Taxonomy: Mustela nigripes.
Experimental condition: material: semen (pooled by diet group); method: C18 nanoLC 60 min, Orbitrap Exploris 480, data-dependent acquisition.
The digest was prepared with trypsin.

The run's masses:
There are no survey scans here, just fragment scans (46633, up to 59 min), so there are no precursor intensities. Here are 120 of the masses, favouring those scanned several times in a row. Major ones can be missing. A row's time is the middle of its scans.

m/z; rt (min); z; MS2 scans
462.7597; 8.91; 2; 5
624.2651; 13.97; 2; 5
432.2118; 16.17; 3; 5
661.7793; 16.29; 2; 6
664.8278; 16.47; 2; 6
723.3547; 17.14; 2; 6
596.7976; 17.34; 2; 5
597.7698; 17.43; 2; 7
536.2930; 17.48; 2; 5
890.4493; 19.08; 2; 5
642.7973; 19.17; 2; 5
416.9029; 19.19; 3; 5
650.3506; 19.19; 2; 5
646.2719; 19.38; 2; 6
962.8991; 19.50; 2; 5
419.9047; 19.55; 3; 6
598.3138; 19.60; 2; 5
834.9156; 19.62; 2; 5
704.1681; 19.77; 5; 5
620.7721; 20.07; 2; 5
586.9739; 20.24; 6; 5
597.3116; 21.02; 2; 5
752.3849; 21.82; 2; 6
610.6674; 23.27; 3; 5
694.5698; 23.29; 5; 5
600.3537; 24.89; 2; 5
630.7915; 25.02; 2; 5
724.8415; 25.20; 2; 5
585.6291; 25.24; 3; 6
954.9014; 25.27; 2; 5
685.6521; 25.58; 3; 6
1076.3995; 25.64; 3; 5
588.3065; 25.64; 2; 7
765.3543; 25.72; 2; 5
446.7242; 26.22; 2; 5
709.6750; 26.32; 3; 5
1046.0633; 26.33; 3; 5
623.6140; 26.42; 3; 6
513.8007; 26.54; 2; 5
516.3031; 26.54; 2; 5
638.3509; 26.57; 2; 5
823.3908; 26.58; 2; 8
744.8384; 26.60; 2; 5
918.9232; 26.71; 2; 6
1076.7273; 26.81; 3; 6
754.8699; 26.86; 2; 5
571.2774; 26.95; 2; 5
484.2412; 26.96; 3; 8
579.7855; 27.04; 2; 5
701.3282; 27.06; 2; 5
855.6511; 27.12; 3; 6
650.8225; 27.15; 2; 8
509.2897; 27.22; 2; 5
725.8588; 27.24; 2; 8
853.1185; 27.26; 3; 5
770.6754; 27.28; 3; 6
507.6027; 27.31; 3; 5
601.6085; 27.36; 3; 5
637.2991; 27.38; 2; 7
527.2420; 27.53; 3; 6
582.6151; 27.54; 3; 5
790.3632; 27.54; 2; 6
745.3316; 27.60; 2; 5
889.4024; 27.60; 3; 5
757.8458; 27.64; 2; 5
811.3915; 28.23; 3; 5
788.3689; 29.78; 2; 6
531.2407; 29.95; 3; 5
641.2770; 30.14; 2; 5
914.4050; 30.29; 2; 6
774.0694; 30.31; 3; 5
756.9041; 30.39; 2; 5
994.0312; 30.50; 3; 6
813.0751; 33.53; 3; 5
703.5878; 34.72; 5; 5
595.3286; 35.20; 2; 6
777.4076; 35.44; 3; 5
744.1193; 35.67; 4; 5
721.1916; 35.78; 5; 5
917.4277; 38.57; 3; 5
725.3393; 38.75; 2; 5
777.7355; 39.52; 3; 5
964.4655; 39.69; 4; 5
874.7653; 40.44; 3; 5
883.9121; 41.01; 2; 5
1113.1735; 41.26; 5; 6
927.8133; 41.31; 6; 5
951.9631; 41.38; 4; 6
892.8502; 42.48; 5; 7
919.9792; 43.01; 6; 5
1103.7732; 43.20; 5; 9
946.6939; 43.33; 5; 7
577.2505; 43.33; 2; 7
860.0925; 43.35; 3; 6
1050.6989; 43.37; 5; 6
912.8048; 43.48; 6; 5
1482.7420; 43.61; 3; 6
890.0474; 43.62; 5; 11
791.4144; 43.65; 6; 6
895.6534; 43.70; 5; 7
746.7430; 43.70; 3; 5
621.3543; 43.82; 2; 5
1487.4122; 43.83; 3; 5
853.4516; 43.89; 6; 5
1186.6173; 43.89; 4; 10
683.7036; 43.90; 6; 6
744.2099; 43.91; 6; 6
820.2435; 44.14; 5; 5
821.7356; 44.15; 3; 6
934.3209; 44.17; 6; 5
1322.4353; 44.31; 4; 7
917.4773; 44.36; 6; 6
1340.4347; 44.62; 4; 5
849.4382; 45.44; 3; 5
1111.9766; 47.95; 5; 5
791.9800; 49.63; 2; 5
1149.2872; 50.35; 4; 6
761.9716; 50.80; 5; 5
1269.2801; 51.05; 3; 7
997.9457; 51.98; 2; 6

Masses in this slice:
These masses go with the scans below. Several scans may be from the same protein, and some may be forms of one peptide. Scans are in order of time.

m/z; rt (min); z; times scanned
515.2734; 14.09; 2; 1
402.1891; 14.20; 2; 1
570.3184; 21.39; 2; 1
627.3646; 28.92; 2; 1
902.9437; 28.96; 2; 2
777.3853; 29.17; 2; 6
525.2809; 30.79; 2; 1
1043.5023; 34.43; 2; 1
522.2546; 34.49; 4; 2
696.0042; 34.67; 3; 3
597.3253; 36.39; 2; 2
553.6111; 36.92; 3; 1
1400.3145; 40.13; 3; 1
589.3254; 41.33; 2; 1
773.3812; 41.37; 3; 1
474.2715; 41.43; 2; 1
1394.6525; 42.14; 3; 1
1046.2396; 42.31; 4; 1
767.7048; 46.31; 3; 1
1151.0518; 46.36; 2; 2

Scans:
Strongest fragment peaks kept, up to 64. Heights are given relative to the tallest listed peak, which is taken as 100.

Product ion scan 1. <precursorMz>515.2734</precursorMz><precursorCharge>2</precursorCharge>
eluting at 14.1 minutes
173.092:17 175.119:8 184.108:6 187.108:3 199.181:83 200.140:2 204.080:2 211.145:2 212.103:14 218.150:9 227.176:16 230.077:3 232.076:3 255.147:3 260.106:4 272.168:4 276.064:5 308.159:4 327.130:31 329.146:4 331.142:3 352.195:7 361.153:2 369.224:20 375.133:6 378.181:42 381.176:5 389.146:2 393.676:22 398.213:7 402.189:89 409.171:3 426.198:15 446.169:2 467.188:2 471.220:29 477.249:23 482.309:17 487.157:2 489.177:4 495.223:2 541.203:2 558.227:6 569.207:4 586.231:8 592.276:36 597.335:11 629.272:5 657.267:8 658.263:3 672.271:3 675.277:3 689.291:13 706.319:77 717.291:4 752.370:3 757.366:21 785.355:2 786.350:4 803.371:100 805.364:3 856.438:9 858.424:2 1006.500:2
Peak labels: y2 (218.150); y3 (378.181); y4 (477.249); y5 (592.276); y6 (706.319); y7 (803.371); y7++ (402.189); b2 (227.176); y2-H2O (200.140); y3-NH3 (361.153); y6-NH3 (689.291); y7-H2O (785.355); y7-NH3 (786.350); y7-NH3++ (393.676); a2 (199.181); internal-PN-CO (184.108); internal-C(+57.02)A-CO (204.080); internal-LP (211.145); internal-PN (212.103); internal-ND (230.077); internal-C(+57.02)A (232.076); internal-VC(+57.02) (260.106); internal-PND (327.130); internal-NDV (329.146); internal-VC(+57.02)A (331.142); internal-DVC(+57.02) (375.133); internal-PNDV (426.198); internal-DVC(+57.02)A (446.169); internal-NDVC(+57.02) (489.177); internal-PNDVC(+57.02) (586.231); internal-PNDVC(+57.02)A (657.267)
Potential peptides:
1) LLPNDVC(+57.02)AK 99%
Source protein: Peptidase S1 domain-containing protein (M3XR76, Mustela putorius)

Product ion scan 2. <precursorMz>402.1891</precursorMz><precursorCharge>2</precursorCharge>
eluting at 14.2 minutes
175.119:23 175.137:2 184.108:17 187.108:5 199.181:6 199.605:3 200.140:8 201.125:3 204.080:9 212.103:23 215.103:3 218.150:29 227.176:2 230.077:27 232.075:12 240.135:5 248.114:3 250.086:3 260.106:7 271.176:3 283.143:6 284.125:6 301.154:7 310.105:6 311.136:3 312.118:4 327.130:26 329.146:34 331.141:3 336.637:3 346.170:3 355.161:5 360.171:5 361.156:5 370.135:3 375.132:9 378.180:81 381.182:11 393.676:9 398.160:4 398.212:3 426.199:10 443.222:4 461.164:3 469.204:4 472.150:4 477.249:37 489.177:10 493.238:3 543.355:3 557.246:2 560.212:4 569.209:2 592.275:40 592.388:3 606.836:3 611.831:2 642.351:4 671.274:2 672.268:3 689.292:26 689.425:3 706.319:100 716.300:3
Against scan 1, the neutral mass is about 226.17 Da lighter. The peaks in common include scan 1's y2, y3, y4, y5 and y6.
Peak labels: y2 (218.150); y3 (378.180); y4 (477.249); y5 (592.275); y6 (706.319); b2 (212.103); b3 (327.130); b4 (426.199); y2-H2O (200.140); y2-NH3 (201.125); y3-H2O (360.171); y3-NH3 (361.156); y6-NH3 (689.292); b3-NH3 (310.105); a2 (184.108); p-NH3++ (393.676); internal-DV-CO (187.108); internal-C(+57.02)A-CO (204.080); internal-DV (215.103); internal-ND (230.077); internal-C(+57.02)A (232.075); internal-VC(+57.02) (260.106); internal-NDV (329.146); internal-VC(+57.02)A (331.141); internal-DVC(+57.02) (375.132); internal-NDVC(+57.02) (489.177)
Potential peptides:
1) PNDVC(+57.02)AK 99%
Source protein: Peptidase S1 domain-containing protein (M3XR76, Mustela putorius)

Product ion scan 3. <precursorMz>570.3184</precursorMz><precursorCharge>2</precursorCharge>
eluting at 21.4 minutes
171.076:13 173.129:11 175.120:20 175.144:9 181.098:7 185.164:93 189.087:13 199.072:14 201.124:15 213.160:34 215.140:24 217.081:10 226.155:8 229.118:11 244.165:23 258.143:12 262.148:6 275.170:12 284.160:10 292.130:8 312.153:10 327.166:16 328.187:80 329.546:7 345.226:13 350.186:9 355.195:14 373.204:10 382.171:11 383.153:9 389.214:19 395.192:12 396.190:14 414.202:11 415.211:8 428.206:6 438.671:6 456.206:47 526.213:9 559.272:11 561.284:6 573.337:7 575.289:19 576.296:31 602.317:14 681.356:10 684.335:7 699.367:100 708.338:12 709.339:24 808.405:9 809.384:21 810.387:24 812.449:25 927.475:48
Peak labels: y2 (244.165); y3 (373.204); y5 (602.317); y6 (699.367); y6++ (350.186); y7 (812.449); y8 (927.475); b2 (213.160); b3 (328.187); y2-H2O (226.155); y3-H2O (355.195); y6-H2O (681.356); a2 (185.164); internal-LD-CO (201.124); internal-LD (229.118); internal-PTQ (327.166); internal-PTQE (456.206)
Potential peptides:
1) VLDLPTQEPK 99%
Source protein: Peptidase S1 domain-containing protein (M3XR76, Mustela putorius)

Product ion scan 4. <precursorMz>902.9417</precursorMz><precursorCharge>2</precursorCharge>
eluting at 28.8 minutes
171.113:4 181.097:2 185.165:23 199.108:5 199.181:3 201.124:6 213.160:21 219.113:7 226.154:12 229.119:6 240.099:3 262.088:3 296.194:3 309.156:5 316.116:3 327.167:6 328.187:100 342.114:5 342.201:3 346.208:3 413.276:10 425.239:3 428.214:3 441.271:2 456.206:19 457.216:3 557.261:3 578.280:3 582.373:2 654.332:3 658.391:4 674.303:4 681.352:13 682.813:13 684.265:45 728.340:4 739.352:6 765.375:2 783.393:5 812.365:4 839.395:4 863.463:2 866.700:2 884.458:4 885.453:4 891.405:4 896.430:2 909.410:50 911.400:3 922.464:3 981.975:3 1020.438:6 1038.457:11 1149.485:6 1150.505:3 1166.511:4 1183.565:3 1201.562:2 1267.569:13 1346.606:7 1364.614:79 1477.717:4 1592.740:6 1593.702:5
Compared with scan 3, the neutral mass is about 665.25 Da heavier. Recurring here: that scan's b2 and b3. Shifted by that mass, divided by the ion's charge: scan 3's y2 to 909.410 (y8 here), y3 to 1038.457 (y9 here), y5 to 1267.569 (y11 here), y6 to 1364.614 (y12 here), y6++ to 682.813 (y12++ here).
Peak labels: y2 (342.114); y6 (684.265); y7 (812.365); y8 (909.410); y9 (1038.457); y10 (1166.511); y11 (1267.569); y12 (1364.614); y12++ (682.813); y13 (1477.717); y13++ (739.352); y14 (1592.740); b2 (213.160); b3 (328.187); b4 (441.271); y8-H2O (891.405); y9-H2O (1020.438); y10-NH3 (1149.485); y12-H2O (1346.606); y12-NH3++ (674.303); a2 (185.165); a4 (413.276); internal-PT-CO (171.113); internal-PT-H2O (181.097); internal-PT (199.108); internal-LD-CO (201.124); internal-PK (226.154); internal-LD (229.119); internal-TC(+57.02) (262.088); internal-PTQ-H2O (309.156); internal-PTQ (327.167); internal-LDL (342.201); internal-PTQE (456.206); internal-PTQEPK (681.352)
Potential peptides:
1) VLDLPTQEPKPGSTC(+57.02)Y 99%
Source protein: Peptidase S1 domain-containing protein (M3XR76, Mustela putorius)

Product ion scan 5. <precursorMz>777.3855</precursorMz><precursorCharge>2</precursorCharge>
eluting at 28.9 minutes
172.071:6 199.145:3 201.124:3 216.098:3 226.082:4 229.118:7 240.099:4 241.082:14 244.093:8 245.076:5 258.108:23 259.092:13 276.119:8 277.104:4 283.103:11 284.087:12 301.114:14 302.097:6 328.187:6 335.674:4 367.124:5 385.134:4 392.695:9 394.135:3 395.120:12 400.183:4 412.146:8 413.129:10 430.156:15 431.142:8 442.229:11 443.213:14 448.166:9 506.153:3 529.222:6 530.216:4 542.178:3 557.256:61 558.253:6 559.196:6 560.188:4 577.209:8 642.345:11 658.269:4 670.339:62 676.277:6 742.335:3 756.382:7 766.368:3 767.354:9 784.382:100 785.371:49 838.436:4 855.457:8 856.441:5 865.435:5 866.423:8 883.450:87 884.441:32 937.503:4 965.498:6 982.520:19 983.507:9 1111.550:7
Peak labels: no ion series assigned
Potential peptides: no reliable match

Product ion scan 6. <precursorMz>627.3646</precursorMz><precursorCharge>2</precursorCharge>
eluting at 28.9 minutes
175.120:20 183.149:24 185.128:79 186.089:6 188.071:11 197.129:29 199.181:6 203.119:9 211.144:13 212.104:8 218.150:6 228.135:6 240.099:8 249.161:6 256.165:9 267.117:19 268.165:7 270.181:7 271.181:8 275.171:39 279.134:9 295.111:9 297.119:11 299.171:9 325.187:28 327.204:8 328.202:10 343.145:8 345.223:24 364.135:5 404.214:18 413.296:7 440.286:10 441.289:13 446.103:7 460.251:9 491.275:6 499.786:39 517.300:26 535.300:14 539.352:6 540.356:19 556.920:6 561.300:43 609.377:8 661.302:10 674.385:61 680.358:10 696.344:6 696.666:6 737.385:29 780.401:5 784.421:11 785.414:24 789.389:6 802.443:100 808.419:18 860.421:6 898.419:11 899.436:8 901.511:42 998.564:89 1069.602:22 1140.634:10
Peak labels: y1 (175.120); y3 (345.223); y4 (460.251); y5 (561.300); y6 (674.385); y7 (802.443); y8 (901.511); y9 (998.564); y9++ (499.786); y10 (1069.602); y10++ (535.300); y11 (1140.634); b2 (185.128); b3 (256.165); y3-NH3 (328.202); y7-NH3 (785.414); y9-NH3++ (491.275); internal-PV (197.129); internal-VQ (228.135); internal-APV (268.165); internal-PVQ (325.187)
Potential peptides:
1) LAAPVQITDAVR 99%
Source protein: a variant or close relative of Peptidase S1 domain-containing protein (M3XR76, Mustela putorius)

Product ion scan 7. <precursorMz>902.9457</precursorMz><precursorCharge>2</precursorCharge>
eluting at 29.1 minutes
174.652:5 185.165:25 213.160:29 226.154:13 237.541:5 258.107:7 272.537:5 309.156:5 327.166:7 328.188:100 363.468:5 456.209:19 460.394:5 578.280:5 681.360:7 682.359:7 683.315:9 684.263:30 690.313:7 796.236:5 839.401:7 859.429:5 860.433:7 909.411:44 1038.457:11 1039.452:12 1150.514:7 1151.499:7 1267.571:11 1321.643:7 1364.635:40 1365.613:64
Same precursor as scan 4 and at about the same time. Recurring here: scan 4's b2, b3, y6, y8, y9, y11 and y12.
Peak labels: y6 (684.263); y8 (909.411); y9 (1038.457); y11 (1267.571); y12 (1364.635); b2 (213.160); b3 (328.188); a2 (185.165); internal-PK (226.154); internal-QE (258.107); internal-PTQ-H2O (309.156); internal-PTQ (327.166); internal-PTQE (456.209); internal-PTQEPK (681.360); y9 isotope (1039.452)
Potential peptides:
1) VLDLPTQEPKPGSTC(+57.02)Y 90%
Source protein: Peptidase S1 domain-containing protein (M3XR76, Mustela putorius)

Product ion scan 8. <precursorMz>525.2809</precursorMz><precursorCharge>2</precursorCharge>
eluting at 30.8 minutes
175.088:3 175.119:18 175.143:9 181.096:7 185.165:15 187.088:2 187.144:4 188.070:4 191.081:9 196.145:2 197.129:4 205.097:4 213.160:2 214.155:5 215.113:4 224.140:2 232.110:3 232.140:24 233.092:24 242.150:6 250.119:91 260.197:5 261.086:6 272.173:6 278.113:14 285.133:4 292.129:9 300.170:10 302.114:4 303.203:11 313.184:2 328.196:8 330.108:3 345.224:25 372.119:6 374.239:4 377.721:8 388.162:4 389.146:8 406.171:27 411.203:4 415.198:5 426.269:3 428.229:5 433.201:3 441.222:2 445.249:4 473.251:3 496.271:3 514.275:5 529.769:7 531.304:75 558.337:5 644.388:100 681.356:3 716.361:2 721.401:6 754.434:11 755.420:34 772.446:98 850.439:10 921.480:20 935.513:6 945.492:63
Peak labels: y1 (175.119); y2 (232.140); y3 (345.224); y4 (531.304); y5 (644.388); y6 (772.446); y7 (935.513); b2 (278.113); b3 (406.171); y2-NH3 (215.113); y3-NH3 (328.196); y4-NH3 (514.275); y6-NH3 (755.420); b2-NH3 (261.086); b3-H2O (388.162); b3-NH3 (389.146); a2 (250.119); internal-QL-CO (214.155); internal-QL (242.150); internal-LW-CO (272.173); internal-YQ (292.129); internal-LW (300.170); internal-QLW (428.229)
Potential peptides:
1) NYQLWLGR 99%
Source protein: Peptidase S1 domain-containing protein (M3XR76, Mustela putorius)
Another precursor seems to contribute: LVGVFHAEYGVLNR, 3+, precursor 525.29. Ions: b2 (213.160); y5 (558.337); y6 (721.401); y7 (850.439); y8 (921.480)

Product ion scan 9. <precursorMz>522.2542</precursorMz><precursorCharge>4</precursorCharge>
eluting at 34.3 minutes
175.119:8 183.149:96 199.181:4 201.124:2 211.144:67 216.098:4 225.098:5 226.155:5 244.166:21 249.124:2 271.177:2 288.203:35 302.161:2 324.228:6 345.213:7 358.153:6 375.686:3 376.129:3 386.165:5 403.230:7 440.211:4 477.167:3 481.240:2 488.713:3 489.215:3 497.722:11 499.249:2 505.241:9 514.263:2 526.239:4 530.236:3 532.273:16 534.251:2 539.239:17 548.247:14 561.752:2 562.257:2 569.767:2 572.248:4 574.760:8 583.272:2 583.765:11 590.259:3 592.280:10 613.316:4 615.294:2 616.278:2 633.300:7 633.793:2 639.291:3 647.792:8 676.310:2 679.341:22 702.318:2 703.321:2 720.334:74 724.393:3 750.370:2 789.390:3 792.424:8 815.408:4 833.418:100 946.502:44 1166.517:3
Peak labels: y1 (175.119); y2 (288.203); y3 (403.230); y4 (532.273); y5 (679.341); y6 (792.424); b2 (225.098); b5 (613.316); b6 (750.370); b6++ (375.686); b7++ (440.211); b8++ (497.722); b9++ (548.247); b10 (1166.517); b10++ (583.765); b11++ (647.792); y2-NH3 (271.177); y4-H2O (514.263); b8-H2O++ (488.713); b9-H2O++ (539.239); b10-H2O++ (574.760); b8-H2O++ isotope (489.215)
Potential peptides:
1) HSLFQHEDTAQLFEDIR 99%
Source protein: Peptidase S1 domain-containing protein (M3XR76, Mustela putorius)

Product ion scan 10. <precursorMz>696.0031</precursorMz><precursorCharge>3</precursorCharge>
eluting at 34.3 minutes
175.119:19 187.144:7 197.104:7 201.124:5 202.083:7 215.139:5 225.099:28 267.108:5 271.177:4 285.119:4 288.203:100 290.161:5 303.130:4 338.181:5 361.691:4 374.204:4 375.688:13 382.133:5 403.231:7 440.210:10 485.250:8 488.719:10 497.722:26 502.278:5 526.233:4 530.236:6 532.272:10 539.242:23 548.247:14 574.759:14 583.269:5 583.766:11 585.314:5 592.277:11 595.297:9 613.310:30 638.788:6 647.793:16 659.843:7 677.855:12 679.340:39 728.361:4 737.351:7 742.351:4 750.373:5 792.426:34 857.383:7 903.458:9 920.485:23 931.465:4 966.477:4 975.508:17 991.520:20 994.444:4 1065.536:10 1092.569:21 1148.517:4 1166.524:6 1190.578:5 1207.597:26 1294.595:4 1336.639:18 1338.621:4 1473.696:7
The same neutral mass as scan 9, in a different charge state and at about the same time. Shared peaks include that scan's b10++, b11++, y1, y2, y3, y4, y5 and y6.
Peak labels: y1 (175.119); y2 (288.203); y3 (403.231); y4 (532.272); y5 (679.340); y6 (792.426); y7 (920.485); y8 (991.520); y9 (1092.569); y10 (1207.597); y11 (1336.639); y12 (1473.696); y12++ (737.351); y15++ (931.465); b2 (225.099); b3 (338.181); b4 (485.250); b5 (613.310); b6 (750.373); b6++ (375.688); b7++ (440.210); b8 (994.444); b8++ (497.722); b9++ (548.247); b10 (1166.524); b10++ (583.766); b11++ (647.793); y2-NH3 (271.177); y7-NH3 (903.458); y10-NH3 (1190.578); b5-H2O (595.297); b8-H2O++ (488.719); b9-H2O++ (539.242); b10-H2O (1148.517); b10-H2O++ (574.759); b11-H2O++ (638.788); a2 (197.104); a5 (585.314); internal-SL (201.124); internal-HE (267.108)
Potential peptides:
1) HSLFQHEDTAQLFEDIR 99%
Source protein: Peptidase S1 domain-containing protein (M3XR76, Mustela putorius)

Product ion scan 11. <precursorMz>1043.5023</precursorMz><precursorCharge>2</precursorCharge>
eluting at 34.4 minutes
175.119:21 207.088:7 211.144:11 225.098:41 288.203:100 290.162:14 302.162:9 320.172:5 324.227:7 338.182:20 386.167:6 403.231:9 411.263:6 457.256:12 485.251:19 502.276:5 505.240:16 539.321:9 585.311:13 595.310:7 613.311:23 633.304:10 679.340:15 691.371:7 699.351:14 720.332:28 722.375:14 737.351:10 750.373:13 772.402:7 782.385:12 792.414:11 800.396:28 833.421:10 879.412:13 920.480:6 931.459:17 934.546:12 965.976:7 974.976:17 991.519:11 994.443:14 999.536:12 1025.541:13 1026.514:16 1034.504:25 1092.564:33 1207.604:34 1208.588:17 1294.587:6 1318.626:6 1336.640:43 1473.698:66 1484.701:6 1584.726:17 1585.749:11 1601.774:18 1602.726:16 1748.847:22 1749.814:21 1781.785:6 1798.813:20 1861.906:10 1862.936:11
The same neutral mass as scan 9, in a different charge state and at about the same time. Recurring here: that scan's b2, b5, b6, y1, y2, y3, y5 and y6.
Peak labels: y1 (175.119); y2 (288.203); y3 (403.231); y5 (679.340); y6 (792.414); y7 (920.480); y8 (991.519); y9 (1092.564); y10 (1207.604); y11 (1336.640); y12 (1473.698); y12++ (737.351); y13 (1601.774); y14 (1748.847); y15 (1861.906); y15++ (931.459); y16++ (974.976); b2 (225.098); b3 (338.182); b4 (485.251); b5 (613.311); b6 (750.373); b7 (879.412); b8 (994.443); b11 (1294.587); b15 (1798.813); y11-H2O (1318.626); y13-NH3 (1584.726); y16-H2O++ (965.976); b2-H2O (207.088); b3-H2O (320.172); b15-NH3 (1781.785); a4 (457.256); a5 (585.311); a6 (722.375); p-H2O++ (1034.504)
Potential peptides:
1) HSLFQHEDTAQLFEDIR 99%
Source protein: Peptidase S1 domain-containing protein (M3XR76, Mustela putorius)

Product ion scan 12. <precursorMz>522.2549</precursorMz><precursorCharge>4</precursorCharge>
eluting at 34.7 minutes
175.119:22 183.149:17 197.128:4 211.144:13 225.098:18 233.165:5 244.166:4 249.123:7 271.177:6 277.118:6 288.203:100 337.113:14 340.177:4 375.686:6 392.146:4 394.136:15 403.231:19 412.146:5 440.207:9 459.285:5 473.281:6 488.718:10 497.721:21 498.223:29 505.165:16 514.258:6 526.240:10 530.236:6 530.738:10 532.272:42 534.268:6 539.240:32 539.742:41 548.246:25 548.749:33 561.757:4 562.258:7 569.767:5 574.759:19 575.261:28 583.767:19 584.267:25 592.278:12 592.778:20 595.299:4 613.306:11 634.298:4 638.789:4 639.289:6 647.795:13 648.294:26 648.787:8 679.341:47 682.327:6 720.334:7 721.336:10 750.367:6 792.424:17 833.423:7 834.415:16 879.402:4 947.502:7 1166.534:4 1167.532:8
The same neutral mass as scan 11, at another charge and at about the same time. Shared peaks include scan 11's b5, b6, b7, y1, y2, y3, y5 and y6.
Peak labels: y1 (175.119); y2 (288.203); y3 (403.231); y4 (532.272); y5 (679.341); y5++ (340.177); y6 (792.424); b2 (225.098); b5 (613.306); b6 (750.367); b6++ (375.686); b7 (879.402); b7++ (440.207); b8++ (497.721); b9++ (548.246); b10 (1166.534); b10++ (583.767); b11++ (647.795); y2-NH3 (271.177); y4-H2O (514.258); b5-H2O (595.299); b8-H2O++ (488.718); b9-H2O++ (539.240); b9-NH3++ (539.742); b10-H2O++ (574.759); b11-H2O++ (638.789); b11-NH3++ (639.289); internal-FE-CO (249.123); internal-FE (277.118); internal-FED (392.146); b9++ isotope (548.749); b10++ isotope (584.267)
Potential peptides:
1) HSLFQHEDTAQLFEDIR 99%
Source protein: Peptidase S1 domain-containing protein (M3XR76, Mustela putorius)

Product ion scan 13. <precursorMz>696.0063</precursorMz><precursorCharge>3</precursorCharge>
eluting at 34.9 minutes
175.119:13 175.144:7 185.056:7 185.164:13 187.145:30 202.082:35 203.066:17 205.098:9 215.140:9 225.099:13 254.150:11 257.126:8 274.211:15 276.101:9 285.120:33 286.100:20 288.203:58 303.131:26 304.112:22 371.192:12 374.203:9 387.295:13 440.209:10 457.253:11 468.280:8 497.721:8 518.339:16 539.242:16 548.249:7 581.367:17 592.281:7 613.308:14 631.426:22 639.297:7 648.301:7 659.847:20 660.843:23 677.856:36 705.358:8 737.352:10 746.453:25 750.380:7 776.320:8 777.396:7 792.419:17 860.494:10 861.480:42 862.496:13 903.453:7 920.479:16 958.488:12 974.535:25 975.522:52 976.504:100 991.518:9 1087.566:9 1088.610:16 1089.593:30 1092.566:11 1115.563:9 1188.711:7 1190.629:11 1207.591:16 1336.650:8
The same neutral mass as scan 12, at another charge and at about the same time. Recurring here: that scan's b5, b6, b7++, b8++, b9++, y1, y2 and y6.
Peak labels: y1 (175.119); y2 (288.203); y6 (792.419); y7 (920.479); y8 (991.518); y9 (1092.566); y10 (1207.591); y11 (1336.650); y12++ (737.352); b2 (225.099); b5 (613.308); b6 (750.380); b7++ (440.209); b8++ (497.721); b9++ (548.249); y7-NH3 (903.453); b9-H2O++ (539.242)
Potential peptides:
1) HSLFQHEDTAQLFEDIR 99%
Source protein: Peptidase S1 domain-containing protein (M3XR76, Mustela putorius)

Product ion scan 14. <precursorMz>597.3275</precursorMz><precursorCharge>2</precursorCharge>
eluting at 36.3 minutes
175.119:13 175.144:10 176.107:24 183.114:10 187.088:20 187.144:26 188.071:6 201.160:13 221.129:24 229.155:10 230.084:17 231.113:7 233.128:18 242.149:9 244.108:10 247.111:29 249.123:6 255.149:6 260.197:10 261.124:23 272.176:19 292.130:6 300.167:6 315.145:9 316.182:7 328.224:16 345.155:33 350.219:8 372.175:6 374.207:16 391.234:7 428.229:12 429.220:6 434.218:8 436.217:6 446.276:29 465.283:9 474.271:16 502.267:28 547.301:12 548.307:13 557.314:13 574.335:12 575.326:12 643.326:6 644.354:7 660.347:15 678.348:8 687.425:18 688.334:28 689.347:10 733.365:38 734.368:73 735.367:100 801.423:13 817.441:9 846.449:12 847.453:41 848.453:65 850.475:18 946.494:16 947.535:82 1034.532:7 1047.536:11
Peak labels: y2 (260.197); y3 (446.276); y4 (574.335); y5 (687.425); y6 (850.475); y7 (947.535); y7++ (474.271); b2 (247.111); b8 (1047.536); y4-NH3 (557.314); b2-CH4SO (183.114); internal-PYL (374.207); internal-LQW (428.229); internal-PYLQ (502.267)
Potential peptides:
1) VM(+15.99)PYLQWIK 90%
Source protein: Peptidase S1 domain-containing protein (M3XR76, Mustela putorius)
Another precursor seems to contribute: TGWIGELGAMR, 2+, precursor 595.80. Ions: y1 (175.119); b3 (345.155); y4 (434.218); y5 (547.301); y7 (733.365); y8 (846.449)

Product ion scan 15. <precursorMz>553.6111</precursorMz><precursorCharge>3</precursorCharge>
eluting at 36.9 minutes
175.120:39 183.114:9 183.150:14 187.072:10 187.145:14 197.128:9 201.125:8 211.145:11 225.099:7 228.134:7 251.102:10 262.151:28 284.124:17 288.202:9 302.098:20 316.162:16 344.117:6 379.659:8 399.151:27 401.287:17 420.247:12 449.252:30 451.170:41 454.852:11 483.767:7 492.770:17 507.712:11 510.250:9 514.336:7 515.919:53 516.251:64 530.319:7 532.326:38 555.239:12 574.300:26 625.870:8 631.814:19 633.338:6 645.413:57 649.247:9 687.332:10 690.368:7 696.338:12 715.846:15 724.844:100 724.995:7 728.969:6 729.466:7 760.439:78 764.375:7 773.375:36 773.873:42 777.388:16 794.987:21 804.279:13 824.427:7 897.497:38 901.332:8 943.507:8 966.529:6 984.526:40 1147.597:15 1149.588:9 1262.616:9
Peak labels: y1 (175.120); y2 (288.202); y3 (401.287); y4 (532.326); y5 (645.413); y6 (760.439); y7 (897.497); y7++ (449.252); y8 (984.526); y8++ (492.770); y9 (1147.597); y9++ (574.300); y10 (1262.616); y10++ (631.814); y11++ (696.338); y12++ (724.844); y13++ (773.375); y13+++ (515.919); b2 (211.145); b9++ (507.712); y8-H2O (966.529); y8-H2O++ (483.767); y11-H2O++ (687.332); y12-H2O++ (715.846); y13-H2O++ (764.375); b10-H2O++ (555.239); a2 (183.150); internal-GE (187.072); internal-SH (225.099); internal-YS (251.102); internal-PGE (284.124); internal-GED (302.098); internal-PGED (399.151); internal-PGEDYS (649.247); y13+++ isotope (516.251); y13++ isotope (773.873)
Potential peptides:
1) LPGEDYSHDLMLLR 99%
Source protein: Peptidase S1 domain-containing protein (M3XR76, Mustela putorius)

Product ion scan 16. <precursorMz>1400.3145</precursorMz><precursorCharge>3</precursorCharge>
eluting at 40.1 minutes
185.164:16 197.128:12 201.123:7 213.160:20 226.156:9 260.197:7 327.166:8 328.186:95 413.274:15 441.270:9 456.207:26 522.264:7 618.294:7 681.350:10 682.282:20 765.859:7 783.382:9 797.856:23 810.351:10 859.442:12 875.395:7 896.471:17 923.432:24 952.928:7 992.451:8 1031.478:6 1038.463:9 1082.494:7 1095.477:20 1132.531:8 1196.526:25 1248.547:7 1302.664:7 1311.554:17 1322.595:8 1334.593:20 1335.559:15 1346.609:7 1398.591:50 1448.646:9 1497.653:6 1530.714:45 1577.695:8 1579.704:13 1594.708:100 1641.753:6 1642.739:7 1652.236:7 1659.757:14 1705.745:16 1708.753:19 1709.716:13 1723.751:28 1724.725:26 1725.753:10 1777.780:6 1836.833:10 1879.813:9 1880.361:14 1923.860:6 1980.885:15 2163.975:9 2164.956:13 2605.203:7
Peak labels: y2 (260.197); y4 (522.264); y5 (682.282); y6 (810.351); y7 (923.432); y8 (1038.463); y9 (1095.477); y10 (1196.526); y11 (1311.554); y12 (1398.591); y13 (1497.653); y14 (1594.708); y14++ (797.856); y15 (1723.751); y16 (1836.833); y17 (1923.860); y18 (1980.885); b2 (213.160); b3 (328.186); b4 (441.270); b8 (896.471); y5-CH4SO (618.294); y9-CH4SO (1031.478); y10-CH4SO (1132.531); y12-CH4SO (1334.593); y14-CH4SO (1530.714); y14-CH4SO++ (765.859); y15-CH4SO (1659.757); y15-H2O (1705.745); y30-H2O++ (1642.739); a2 (185.164); a4 (413.274); internal-PV (197.128); internal-SI (201.123); internal-PK (226.156); internal-PTQ (327.166); internal-PTQE (456.207)
Potential peptides:
1) VLDLPTQEPKPGSTC(+57.02)YTSGWGSIEPVSDTGDLQC(+57.02)M(+15.99)DLK as its M+1 isotope 98%
Source protein: Peptidase S1 domain-containing protein (M3XR76, Mustela putorius)

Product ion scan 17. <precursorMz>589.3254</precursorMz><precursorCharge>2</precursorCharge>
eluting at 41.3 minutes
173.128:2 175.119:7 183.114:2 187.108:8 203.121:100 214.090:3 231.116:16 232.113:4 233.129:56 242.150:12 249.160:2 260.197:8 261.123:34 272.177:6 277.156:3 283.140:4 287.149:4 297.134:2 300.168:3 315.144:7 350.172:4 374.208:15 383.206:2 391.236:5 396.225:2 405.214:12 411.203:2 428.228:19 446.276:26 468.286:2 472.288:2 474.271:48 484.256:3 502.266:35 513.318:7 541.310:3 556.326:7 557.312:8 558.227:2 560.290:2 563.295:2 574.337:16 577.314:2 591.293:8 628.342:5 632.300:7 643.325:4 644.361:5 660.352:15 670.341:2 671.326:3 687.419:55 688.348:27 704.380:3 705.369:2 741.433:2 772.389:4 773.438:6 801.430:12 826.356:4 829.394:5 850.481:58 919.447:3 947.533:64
Compared with scan 14, this peptide measures about 16.00 Da lighter. Shared peaks include that scan's y2, y3, y4, y5, y6, y7 and y7++.
Peak labels: y2 (260.197); y3 (446.276); y4 (574.337); y5 (687.419); y6 (850.481); y7 (947.533); y7++ (474.271); b2 (231.116); y4-H2O (556.326); y4-NH3 (557.312); a2 (203.121); internal-PY-CO (233.129); internal-LQ (242.150); internal-YL-CO (249.160); internal-PY (261.123); internal-WI-CO (272.177); internal-YL (277.156); internal-QW-CO (287.149); internal-WI (300.168); internal-QW (315.144); internal-PYL (374.208); internal-YLQ (405.214); internal-LQW (428.228); internal-PYLQ (502.266); internal-LQWI (541.310); internal-YLQW (591.293); internal-PYLQW (688.348); internal-PYLQWI (801.430)
Potential peptides:
1) VMPYLQWIK 99%
Source protein: Peptidase S1 domain-containing protein (M3XR76, Mustela putorius)

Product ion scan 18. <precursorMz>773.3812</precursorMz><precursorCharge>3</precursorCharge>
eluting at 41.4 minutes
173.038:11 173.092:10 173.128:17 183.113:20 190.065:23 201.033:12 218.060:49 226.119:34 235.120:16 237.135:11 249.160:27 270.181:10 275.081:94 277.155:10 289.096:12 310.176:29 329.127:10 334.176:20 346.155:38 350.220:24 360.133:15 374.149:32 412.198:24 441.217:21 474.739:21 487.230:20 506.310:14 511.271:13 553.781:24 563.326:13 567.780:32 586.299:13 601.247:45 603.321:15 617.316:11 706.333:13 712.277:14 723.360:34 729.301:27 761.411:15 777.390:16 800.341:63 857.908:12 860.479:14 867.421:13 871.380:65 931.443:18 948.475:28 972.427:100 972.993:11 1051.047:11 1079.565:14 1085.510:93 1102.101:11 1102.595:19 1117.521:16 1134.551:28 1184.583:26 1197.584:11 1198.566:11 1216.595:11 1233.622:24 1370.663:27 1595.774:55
Peak labels: y2 (310.176); y3 (441.217); y4 (601.247); y5 (729.301); y6 (800.341); y7 (871.380); y8 (972.427); y9 (1085.510); y10 (1184.583); y11 (1370.663); y13 (1595.774); y16++ (972.993); y18++ (1051.047); b2 (218.060); b3 (275.081); b4 (374.149); b5 (487.230); b6 (586.299); b7 (723.360); b9 (948.475); b9++ (474.739); b10 (1134.551); b10++ (567.780); b11 (1233.622); b11++ (617.316); y5-NH3 (712.277); y14-H2O++ (857.908); b9-NH3 (931.443); b10-NH3 (1117.521); b11-NH3 (1216.595); a2 (190.065); a4 (346.155); internal-TA (173.092); internal-PQ (226.119); internal-HP (235.120); internal-VH (237.135); internal-GVL (270.181); internal-QC(+57.02) (289.096); internal-LVH (350.220); internal-AQC(+57.02) (360.133); internal-PQW (412.198)
Potential peptides:
1) C(+57.02)GGVLVHPQWVLTAAQC(+57.02)MYK 99%
Source protein: Peptidase S1 domain-containing protein (M3XR76, Mustela putorius)

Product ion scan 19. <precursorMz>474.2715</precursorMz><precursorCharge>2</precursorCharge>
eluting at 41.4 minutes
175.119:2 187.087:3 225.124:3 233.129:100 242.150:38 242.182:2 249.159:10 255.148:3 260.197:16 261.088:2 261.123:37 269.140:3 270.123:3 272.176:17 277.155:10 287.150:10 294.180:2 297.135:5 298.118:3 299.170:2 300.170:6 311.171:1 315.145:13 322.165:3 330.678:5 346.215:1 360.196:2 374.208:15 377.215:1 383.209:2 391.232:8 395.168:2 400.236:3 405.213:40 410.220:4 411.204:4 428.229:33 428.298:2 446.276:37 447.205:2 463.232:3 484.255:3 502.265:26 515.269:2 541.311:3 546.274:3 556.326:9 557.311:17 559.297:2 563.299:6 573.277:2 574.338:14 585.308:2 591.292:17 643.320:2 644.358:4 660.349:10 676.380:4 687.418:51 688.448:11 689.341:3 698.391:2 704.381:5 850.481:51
Against scan 17, the neutral mass is about 230.11 Da lighter. Recurring here: that scan's y2, y3, y4, y5 and y6.
Peak labels: y2 (260.197); y3 (446.276); y4 (574.338); y5 (687.418); y6 (850.481); b2 (261.123); b3 (374.208); b4 (502.265); y4-H2O (556.326); y4-NH3 (557.311); b4-H2O (484.255); a2 (233.129); a3 (346.215); internal-LQ (242.150); internal-YL-CO (249.159); internal-WI-CO (272.176); internal-YL (277.155); internal-QW-CO (287.150); internal-WI (300.170); internal-QW (315.145); internal-YLQ (405.213); internal-LQW (428.229); internal-LQWI (541.311); internal-YLQW (591.292)
Potential peptides:
1) PYLQWIK 98%
Source protein: Peptidase S1 domain-containing protein (M3XR76, Mustela putorius)

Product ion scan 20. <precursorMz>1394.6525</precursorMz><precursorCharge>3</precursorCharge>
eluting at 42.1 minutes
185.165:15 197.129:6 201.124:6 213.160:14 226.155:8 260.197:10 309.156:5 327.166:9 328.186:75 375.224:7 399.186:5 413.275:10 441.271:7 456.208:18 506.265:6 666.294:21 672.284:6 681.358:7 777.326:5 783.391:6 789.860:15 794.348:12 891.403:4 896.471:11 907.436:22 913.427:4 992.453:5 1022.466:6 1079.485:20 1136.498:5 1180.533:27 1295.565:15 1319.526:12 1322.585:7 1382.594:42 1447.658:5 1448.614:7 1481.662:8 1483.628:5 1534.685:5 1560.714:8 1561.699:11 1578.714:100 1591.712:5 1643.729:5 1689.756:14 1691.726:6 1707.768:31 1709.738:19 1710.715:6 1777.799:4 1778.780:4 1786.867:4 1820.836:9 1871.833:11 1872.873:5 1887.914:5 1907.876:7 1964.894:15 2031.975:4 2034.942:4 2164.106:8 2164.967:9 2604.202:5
Compared with scan 4, this peptide measures about 2377.07 Da heavier. Shared peaks include scan 4's b2, b3 and b4.
Peak labels: y2 (260.197); y3 (375.224); y4 (506.265); y5 (666.294); y6 (794.348); y7 (907.436); y8 (1022.466); y9 (1079.485); y10 (1180.533); y11 (1295.565); y12 (1382.594); y13 (1481.662); y14 (1578.714); y14++ (789.860); y15 (1707.768); y16 (1820.836); y17 (1907.876); y18 (1964.894); y30++ (1643.729); b2 (213.160); b3 (328.186); b4 (441.271); b8 (896.471); b16 (1786.867); b17 (1887.914); b19 (2031.975); y6-NH3 (777.326); y14-H2O (1560.714); y14-NH3 (1561.699); y15-H2O (1689.756); a2 (185.165); a4 (413.275); internal-PV (197.129); internal-SI (201.124); internal-PK (226.155); internal-PTQ-H2O (309.156); internal-PTQ (327.166); internal-PVSD (399.186); internal-PTQE (456.208); internal-PTQEPK (681.358)
Potential peptides:
1) VLDLPTQEPKPGSTC(+57.02)YTSGWGSIEPVSDTGDLQC(+57.02)MDLK 99%
Source protein: Peptidase S1 domain-containing protein (M3XR76, Mustela putorius)

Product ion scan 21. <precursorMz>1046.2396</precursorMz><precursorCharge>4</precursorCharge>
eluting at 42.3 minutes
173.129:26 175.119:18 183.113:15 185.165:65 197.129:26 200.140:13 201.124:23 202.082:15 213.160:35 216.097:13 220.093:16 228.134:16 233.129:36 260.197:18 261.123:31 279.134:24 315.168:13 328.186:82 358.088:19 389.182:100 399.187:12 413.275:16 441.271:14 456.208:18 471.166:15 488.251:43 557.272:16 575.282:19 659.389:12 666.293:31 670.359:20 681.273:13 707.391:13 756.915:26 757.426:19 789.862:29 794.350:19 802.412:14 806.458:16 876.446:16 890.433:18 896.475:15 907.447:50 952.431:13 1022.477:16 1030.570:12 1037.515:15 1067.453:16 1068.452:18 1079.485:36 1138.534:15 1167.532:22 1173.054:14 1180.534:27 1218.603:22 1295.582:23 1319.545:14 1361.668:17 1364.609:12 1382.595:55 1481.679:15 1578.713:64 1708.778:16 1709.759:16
The same neutral mass as scan 20, at another charge and at about the same time. Recurring here: that scan's y8, y9, y10, y11, y12, y13, y14 and y14++.
Peak labels: y2 (260.197); y5 (666.293); y6 (794.350); y7 (907.447); y8 (1022.477); y9 (1079.485); y10 (1180.534); y11 (1295.582); y12 (1382.595); y13 (1481.679); y14 (1578.713); y14++ (789.862); b2 (213.160); b3 (328.186); b4 (441.271); b8 (896.475); y4-H2O (488.251); b22-NH3++ (1173.054); a2 (185.165); a4 (413.275); internal-SI-CO (173.129); internal-SI-H2O (183.113); internal-PV (197.129); internal-SI (201.124); internal-PVSD (399.187); internal-PTQE (456.208)
Potential peptides:
1) VLDLPTQEPKPGSTC(+57.02)YTSGWGSIEPVSDTGDLQC(+57.02)MDLK 90%
Source protein: Peptidase S1 domain-containing protein (M3XR76, Mustela putorius)

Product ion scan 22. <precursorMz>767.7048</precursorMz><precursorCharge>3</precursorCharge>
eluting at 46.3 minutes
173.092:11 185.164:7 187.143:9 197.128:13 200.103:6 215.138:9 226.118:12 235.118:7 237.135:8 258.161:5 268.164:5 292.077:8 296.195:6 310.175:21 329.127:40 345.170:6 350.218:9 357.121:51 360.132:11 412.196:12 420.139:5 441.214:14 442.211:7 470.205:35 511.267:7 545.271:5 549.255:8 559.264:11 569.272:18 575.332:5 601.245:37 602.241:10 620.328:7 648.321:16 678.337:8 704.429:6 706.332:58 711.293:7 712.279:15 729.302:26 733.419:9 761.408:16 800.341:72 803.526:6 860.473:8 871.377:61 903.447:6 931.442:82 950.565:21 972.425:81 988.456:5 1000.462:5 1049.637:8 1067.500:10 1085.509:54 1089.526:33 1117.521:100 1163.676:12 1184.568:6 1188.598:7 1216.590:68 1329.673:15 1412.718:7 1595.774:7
Relative to scan 18, this peptide measures about 17.03 Da lighter. The peaks in common include that scan's y4, y5, y6, y7, y8, y9, y10 and y13. Shifted by that mass: scan 18's b4 to 357.121, b5 to 470.205, b6 to 569.272, b7 to 706.332, b9 to 931.442.
Peak labels: y2 (310.175); y3 (441.214); y4 (601.245); y5 (729.302); y6 (800.341); y7 (871.377); y8 (972.425); y9 (1085.509); y10 (1184.568); y13 (1595.774); b4 (357.121); b5 (470.205); b6 (569.272); b7 (706.332); b9 (931.442); b10 (1117.521); b10++ (559.264); b11 (1216.590); b12 (1329.673); y5-NH3 (712.279); y9-H2O (1067.500); b13-H2O (1412.718); a4 (329.127); a5 (442.211); a7 (678.337); a9 (903.447); a10 (1089.526); a11 (1188.598); internal-TA (173.092); internal-LT-CO (187.143); internal-LT-H2O (197.128); internal-AQ (200.103); internal-LT (215.138); internal-PQ (226.118); internal-HP (235.118); internal-VH (237.135); internal-C(+57.02)M (292.077); internal-LVH (350.218); internal-AQC(+57.02) (360.132); internal-PQW (412.196); internal-QC(+57.02)M (420.139); internal-PQWV (511.267); internal-HPQW (549.255)
Potential peptides:
1) C(+39.99)GGVLVHPQWVLTAAQC(+57.02)MYK 70%
Source protein: Peptidase S1 domain-containing protein (M3XR76, Mustela putorius), if the peptide is right

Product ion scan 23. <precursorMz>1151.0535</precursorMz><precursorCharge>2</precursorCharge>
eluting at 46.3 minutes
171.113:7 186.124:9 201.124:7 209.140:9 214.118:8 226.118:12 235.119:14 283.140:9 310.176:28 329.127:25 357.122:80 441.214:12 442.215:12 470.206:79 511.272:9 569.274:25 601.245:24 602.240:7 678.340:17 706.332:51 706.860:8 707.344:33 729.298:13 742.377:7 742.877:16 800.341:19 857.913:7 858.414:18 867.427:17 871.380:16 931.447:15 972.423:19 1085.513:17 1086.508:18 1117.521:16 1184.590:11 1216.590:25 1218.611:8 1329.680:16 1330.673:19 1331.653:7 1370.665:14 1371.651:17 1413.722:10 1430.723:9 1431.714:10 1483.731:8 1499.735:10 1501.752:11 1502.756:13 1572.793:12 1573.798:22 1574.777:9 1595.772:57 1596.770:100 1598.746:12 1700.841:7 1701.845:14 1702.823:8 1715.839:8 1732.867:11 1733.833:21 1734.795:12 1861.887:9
Against scan 18, the neutral mass is about 17.03 Da lighter. Recurring here: scan 18's y5, y6, y7, y8, y9, y10, y11 and y13. Shifted by that mass: that scan's b4 to 357.122, b5 to 470.206, b6 to 569.274, b7 to 706.332, b9 to 931.447.
Peak labels: y2 (310.176); y3 (441.214); y4 (601.245); y5 (729.298); y6 (800.341); y7 (871.380); y8 (972.423); y9 (1085.513); y10 (1184.590); y11 (1370.665); y13 (1595.772); b4 (357.122); b5 (470.206); b6 (569.274); b7 (706.332); b9 (931.447); b10 (1117.521); b11 (1216.590); b12 (1329.680); b13 (1430.723); b14 (1501.752); b15 (1572.793); b16 (1700.841); y14-H2O++ (857.913); y14-NH3++ (858.414); b13-H2O++ (706.860); b13-NH3++ (707.344); b14-H2O (1483.731); b14-H2O++ (742.377); b14-NH3++ (742.877); a4 (329.127); a7 (678.340); internal-GGV (214.118); internal-PQ (226.118); internal-HP (235.119); y9 isotope (1086.508); b12 isotope (1330.673); b13 isotope (1431.714); b14 isotope (1502.756); b15 isotope (1573.798); y13 isotope (1596.770); b16 isotope (1701.845)
Potential peptides:
1) C(+39.99)GGVLVHPQWVLTAAQC(+57.02)MYK 70%
Source protein: Peptidase S1 domain-containing protein (M3XR76, Mustela putorius), if the peptide is right

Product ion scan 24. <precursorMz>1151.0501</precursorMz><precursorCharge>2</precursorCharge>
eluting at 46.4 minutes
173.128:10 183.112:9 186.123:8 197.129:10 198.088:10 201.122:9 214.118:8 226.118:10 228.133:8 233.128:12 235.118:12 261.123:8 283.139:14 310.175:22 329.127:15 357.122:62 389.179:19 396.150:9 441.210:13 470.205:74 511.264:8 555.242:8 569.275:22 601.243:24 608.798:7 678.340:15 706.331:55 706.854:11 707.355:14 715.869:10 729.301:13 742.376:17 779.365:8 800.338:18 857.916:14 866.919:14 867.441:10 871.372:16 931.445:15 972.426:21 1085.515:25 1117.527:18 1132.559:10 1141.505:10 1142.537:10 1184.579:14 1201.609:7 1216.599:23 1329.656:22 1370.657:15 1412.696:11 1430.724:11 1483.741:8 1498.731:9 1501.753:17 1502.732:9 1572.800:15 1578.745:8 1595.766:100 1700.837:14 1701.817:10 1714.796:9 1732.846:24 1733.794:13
Against scan 18, this peptide measures about 17.04 Da lighter. The peaks in common include that scan's y5, y6, y7, y8, y9, y10, y11 and y13. Moved by the same mass: scan 18's b4 to 357.122, b5 to 470.205, b6 to 569.275, b7 to 706.331, b9 to 931.445.
Peak labels: y2 (310.175); y3 (441.210); y4 (601.243); y5 (729.301); y6 (800.338); y7 (871.372); y8 (972.426); y9 (1085.515); y10 (1184.579); y11 (1370.657); y12 (1498.731); y13 (1595.766); y14 (1732.846); y14++ (866.919); b4 (357.122); b5 (470.205); b6 (569.275); b7 (706.331); b9 (931.445); b10 (1117.527); b11 (1216.599); b11++ (608.798); b12 (1329.656); b13 (1430.724); b13++ (715.869); b14 (1501.753); b15 (1572.800); b16 (1700.837); y13-NH3 (1578.745); y14-H2O (1714.796); y14-H2O++ (857.916); b13-H2O (1412.696); b13-H2O++ (706.854); b13-NH3++ (707.355); b14-H2O (1483.741); b14-H2O++ (742.376); a4 (329.127); a7 (678.340); p-NH3++ (1142.537); internal-GGV (214.118); internal-PQ (226.118); internal-HP (235.118); internal-PQWV (511.264)
Potential peptides:
1) C(+39.99)GGVLVHPQWVLTAAQC(+57.02)MYK 70%
Source protein: Peptidase S1 domain-containing protein (M3XR76, Mustela putorius), if the peptide is right

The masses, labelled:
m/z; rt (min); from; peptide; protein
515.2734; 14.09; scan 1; LLPNDVC(+57.02)AK; Peptidase S1 domain-containing protein (M3XR76)
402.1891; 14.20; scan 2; PNDVC(+57.02)AK; Peptidase S1 domain-containing protein (M3XR76)
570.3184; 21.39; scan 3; VLDLPTQEPK; Peptidase S1 domain-containing protein (M3XR76)
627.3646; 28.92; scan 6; LAAPVQITDAVR; a variant or close relative of Peptidase S1 domain-containing protein (M3XR76)
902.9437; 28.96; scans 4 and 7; VLDLPTQEPKPGSTC(+57.02)Y; Peptidase S1 domain-containing protein (M3XR76)
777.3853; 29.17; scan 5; no label; -
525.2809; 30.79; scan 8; NYQLWLGR; Peptidase S1 domain-containing protein (M3XR76)
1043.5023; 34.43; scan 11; HSLFQHEDTAQLFEDIR; Peptidase S1 domain-containing protein (M3XR76)
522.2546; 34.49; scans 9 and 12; HSLFQHEDTAQLFEDIR; Peptidase S1 domain-containing protein (M3XR76)
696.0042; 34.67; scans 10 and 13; HSLFQHEDTAQLFEDIR; Peptidase S1 domain-containing protein (M3XR76)
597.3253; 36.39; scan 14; VM(+15.99)PYLQWIK; Peptidase S1 domain-containing protein (M3XR76)
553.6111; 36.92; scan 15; LPGEDYSHDLMLLR; Peptidase S1 domain-containing protein (M3XR76)
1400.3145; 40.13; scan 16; VLDLPTQEPKPGSTC(+57.02)YTSGWGSIEPVSDTGDLQC(+57.02)M(+15.99)DLK as its M+1 isotope; Peptidase S1 domain-containing protein (M3XR76)
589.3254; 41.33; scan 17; VMPYLQWIK; Peptidase S1 domain-containing protein (M3XR76)
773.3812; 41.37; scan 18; C(+57.02)GGVLVHPQWVLTAAQC(+57.02)MYK; Peptidase S1 domain-containing protein (M3XR76)
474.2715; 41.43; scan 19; PYLQWIK; Peptidase S1 domain-containing protein (M3XR76)
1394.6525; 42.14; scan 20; VLDLPTQEPKPGSTC(+57.02)YTSGWGSIEPVSDTGDLQC(+57.02)MDLK; Peptidase S1 domain-containing protein (M3XR76)
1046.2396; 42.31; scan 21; VLDLPTQEPKPGSTC(+57.02)YTSGWGSIEPVSDTGDLQC(+57.02)MDLK; Peptidase S1 domain-containing protein (M3XR76)
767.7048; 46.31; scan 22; C(+39.99)GGVLVHPQWVLTAAQC(+57.02)MYK (uncertain); Peptidase S1 domain-containing protein (M3XR76), if the peptide is right
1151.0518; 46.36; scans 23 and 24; C(+39.99)GGVLVHPQWVLTAAQC(+57.02)MYK (uncertain); Peptidase S1 domain-containing protein (M3XR76), if the peptide is right

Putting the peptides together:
- Scans 1, 2, 3, 4, 6, 7, 8, 9, 10, 11, 12, 13, 14, 15, 16, 17, 18, 19, 20 and 21: 12 peptides of Peptidase S1 domain-containing protein (M3XR76, Mustela putorius) or of its close relatives. Scans 22, 23 and 24 may belong here too.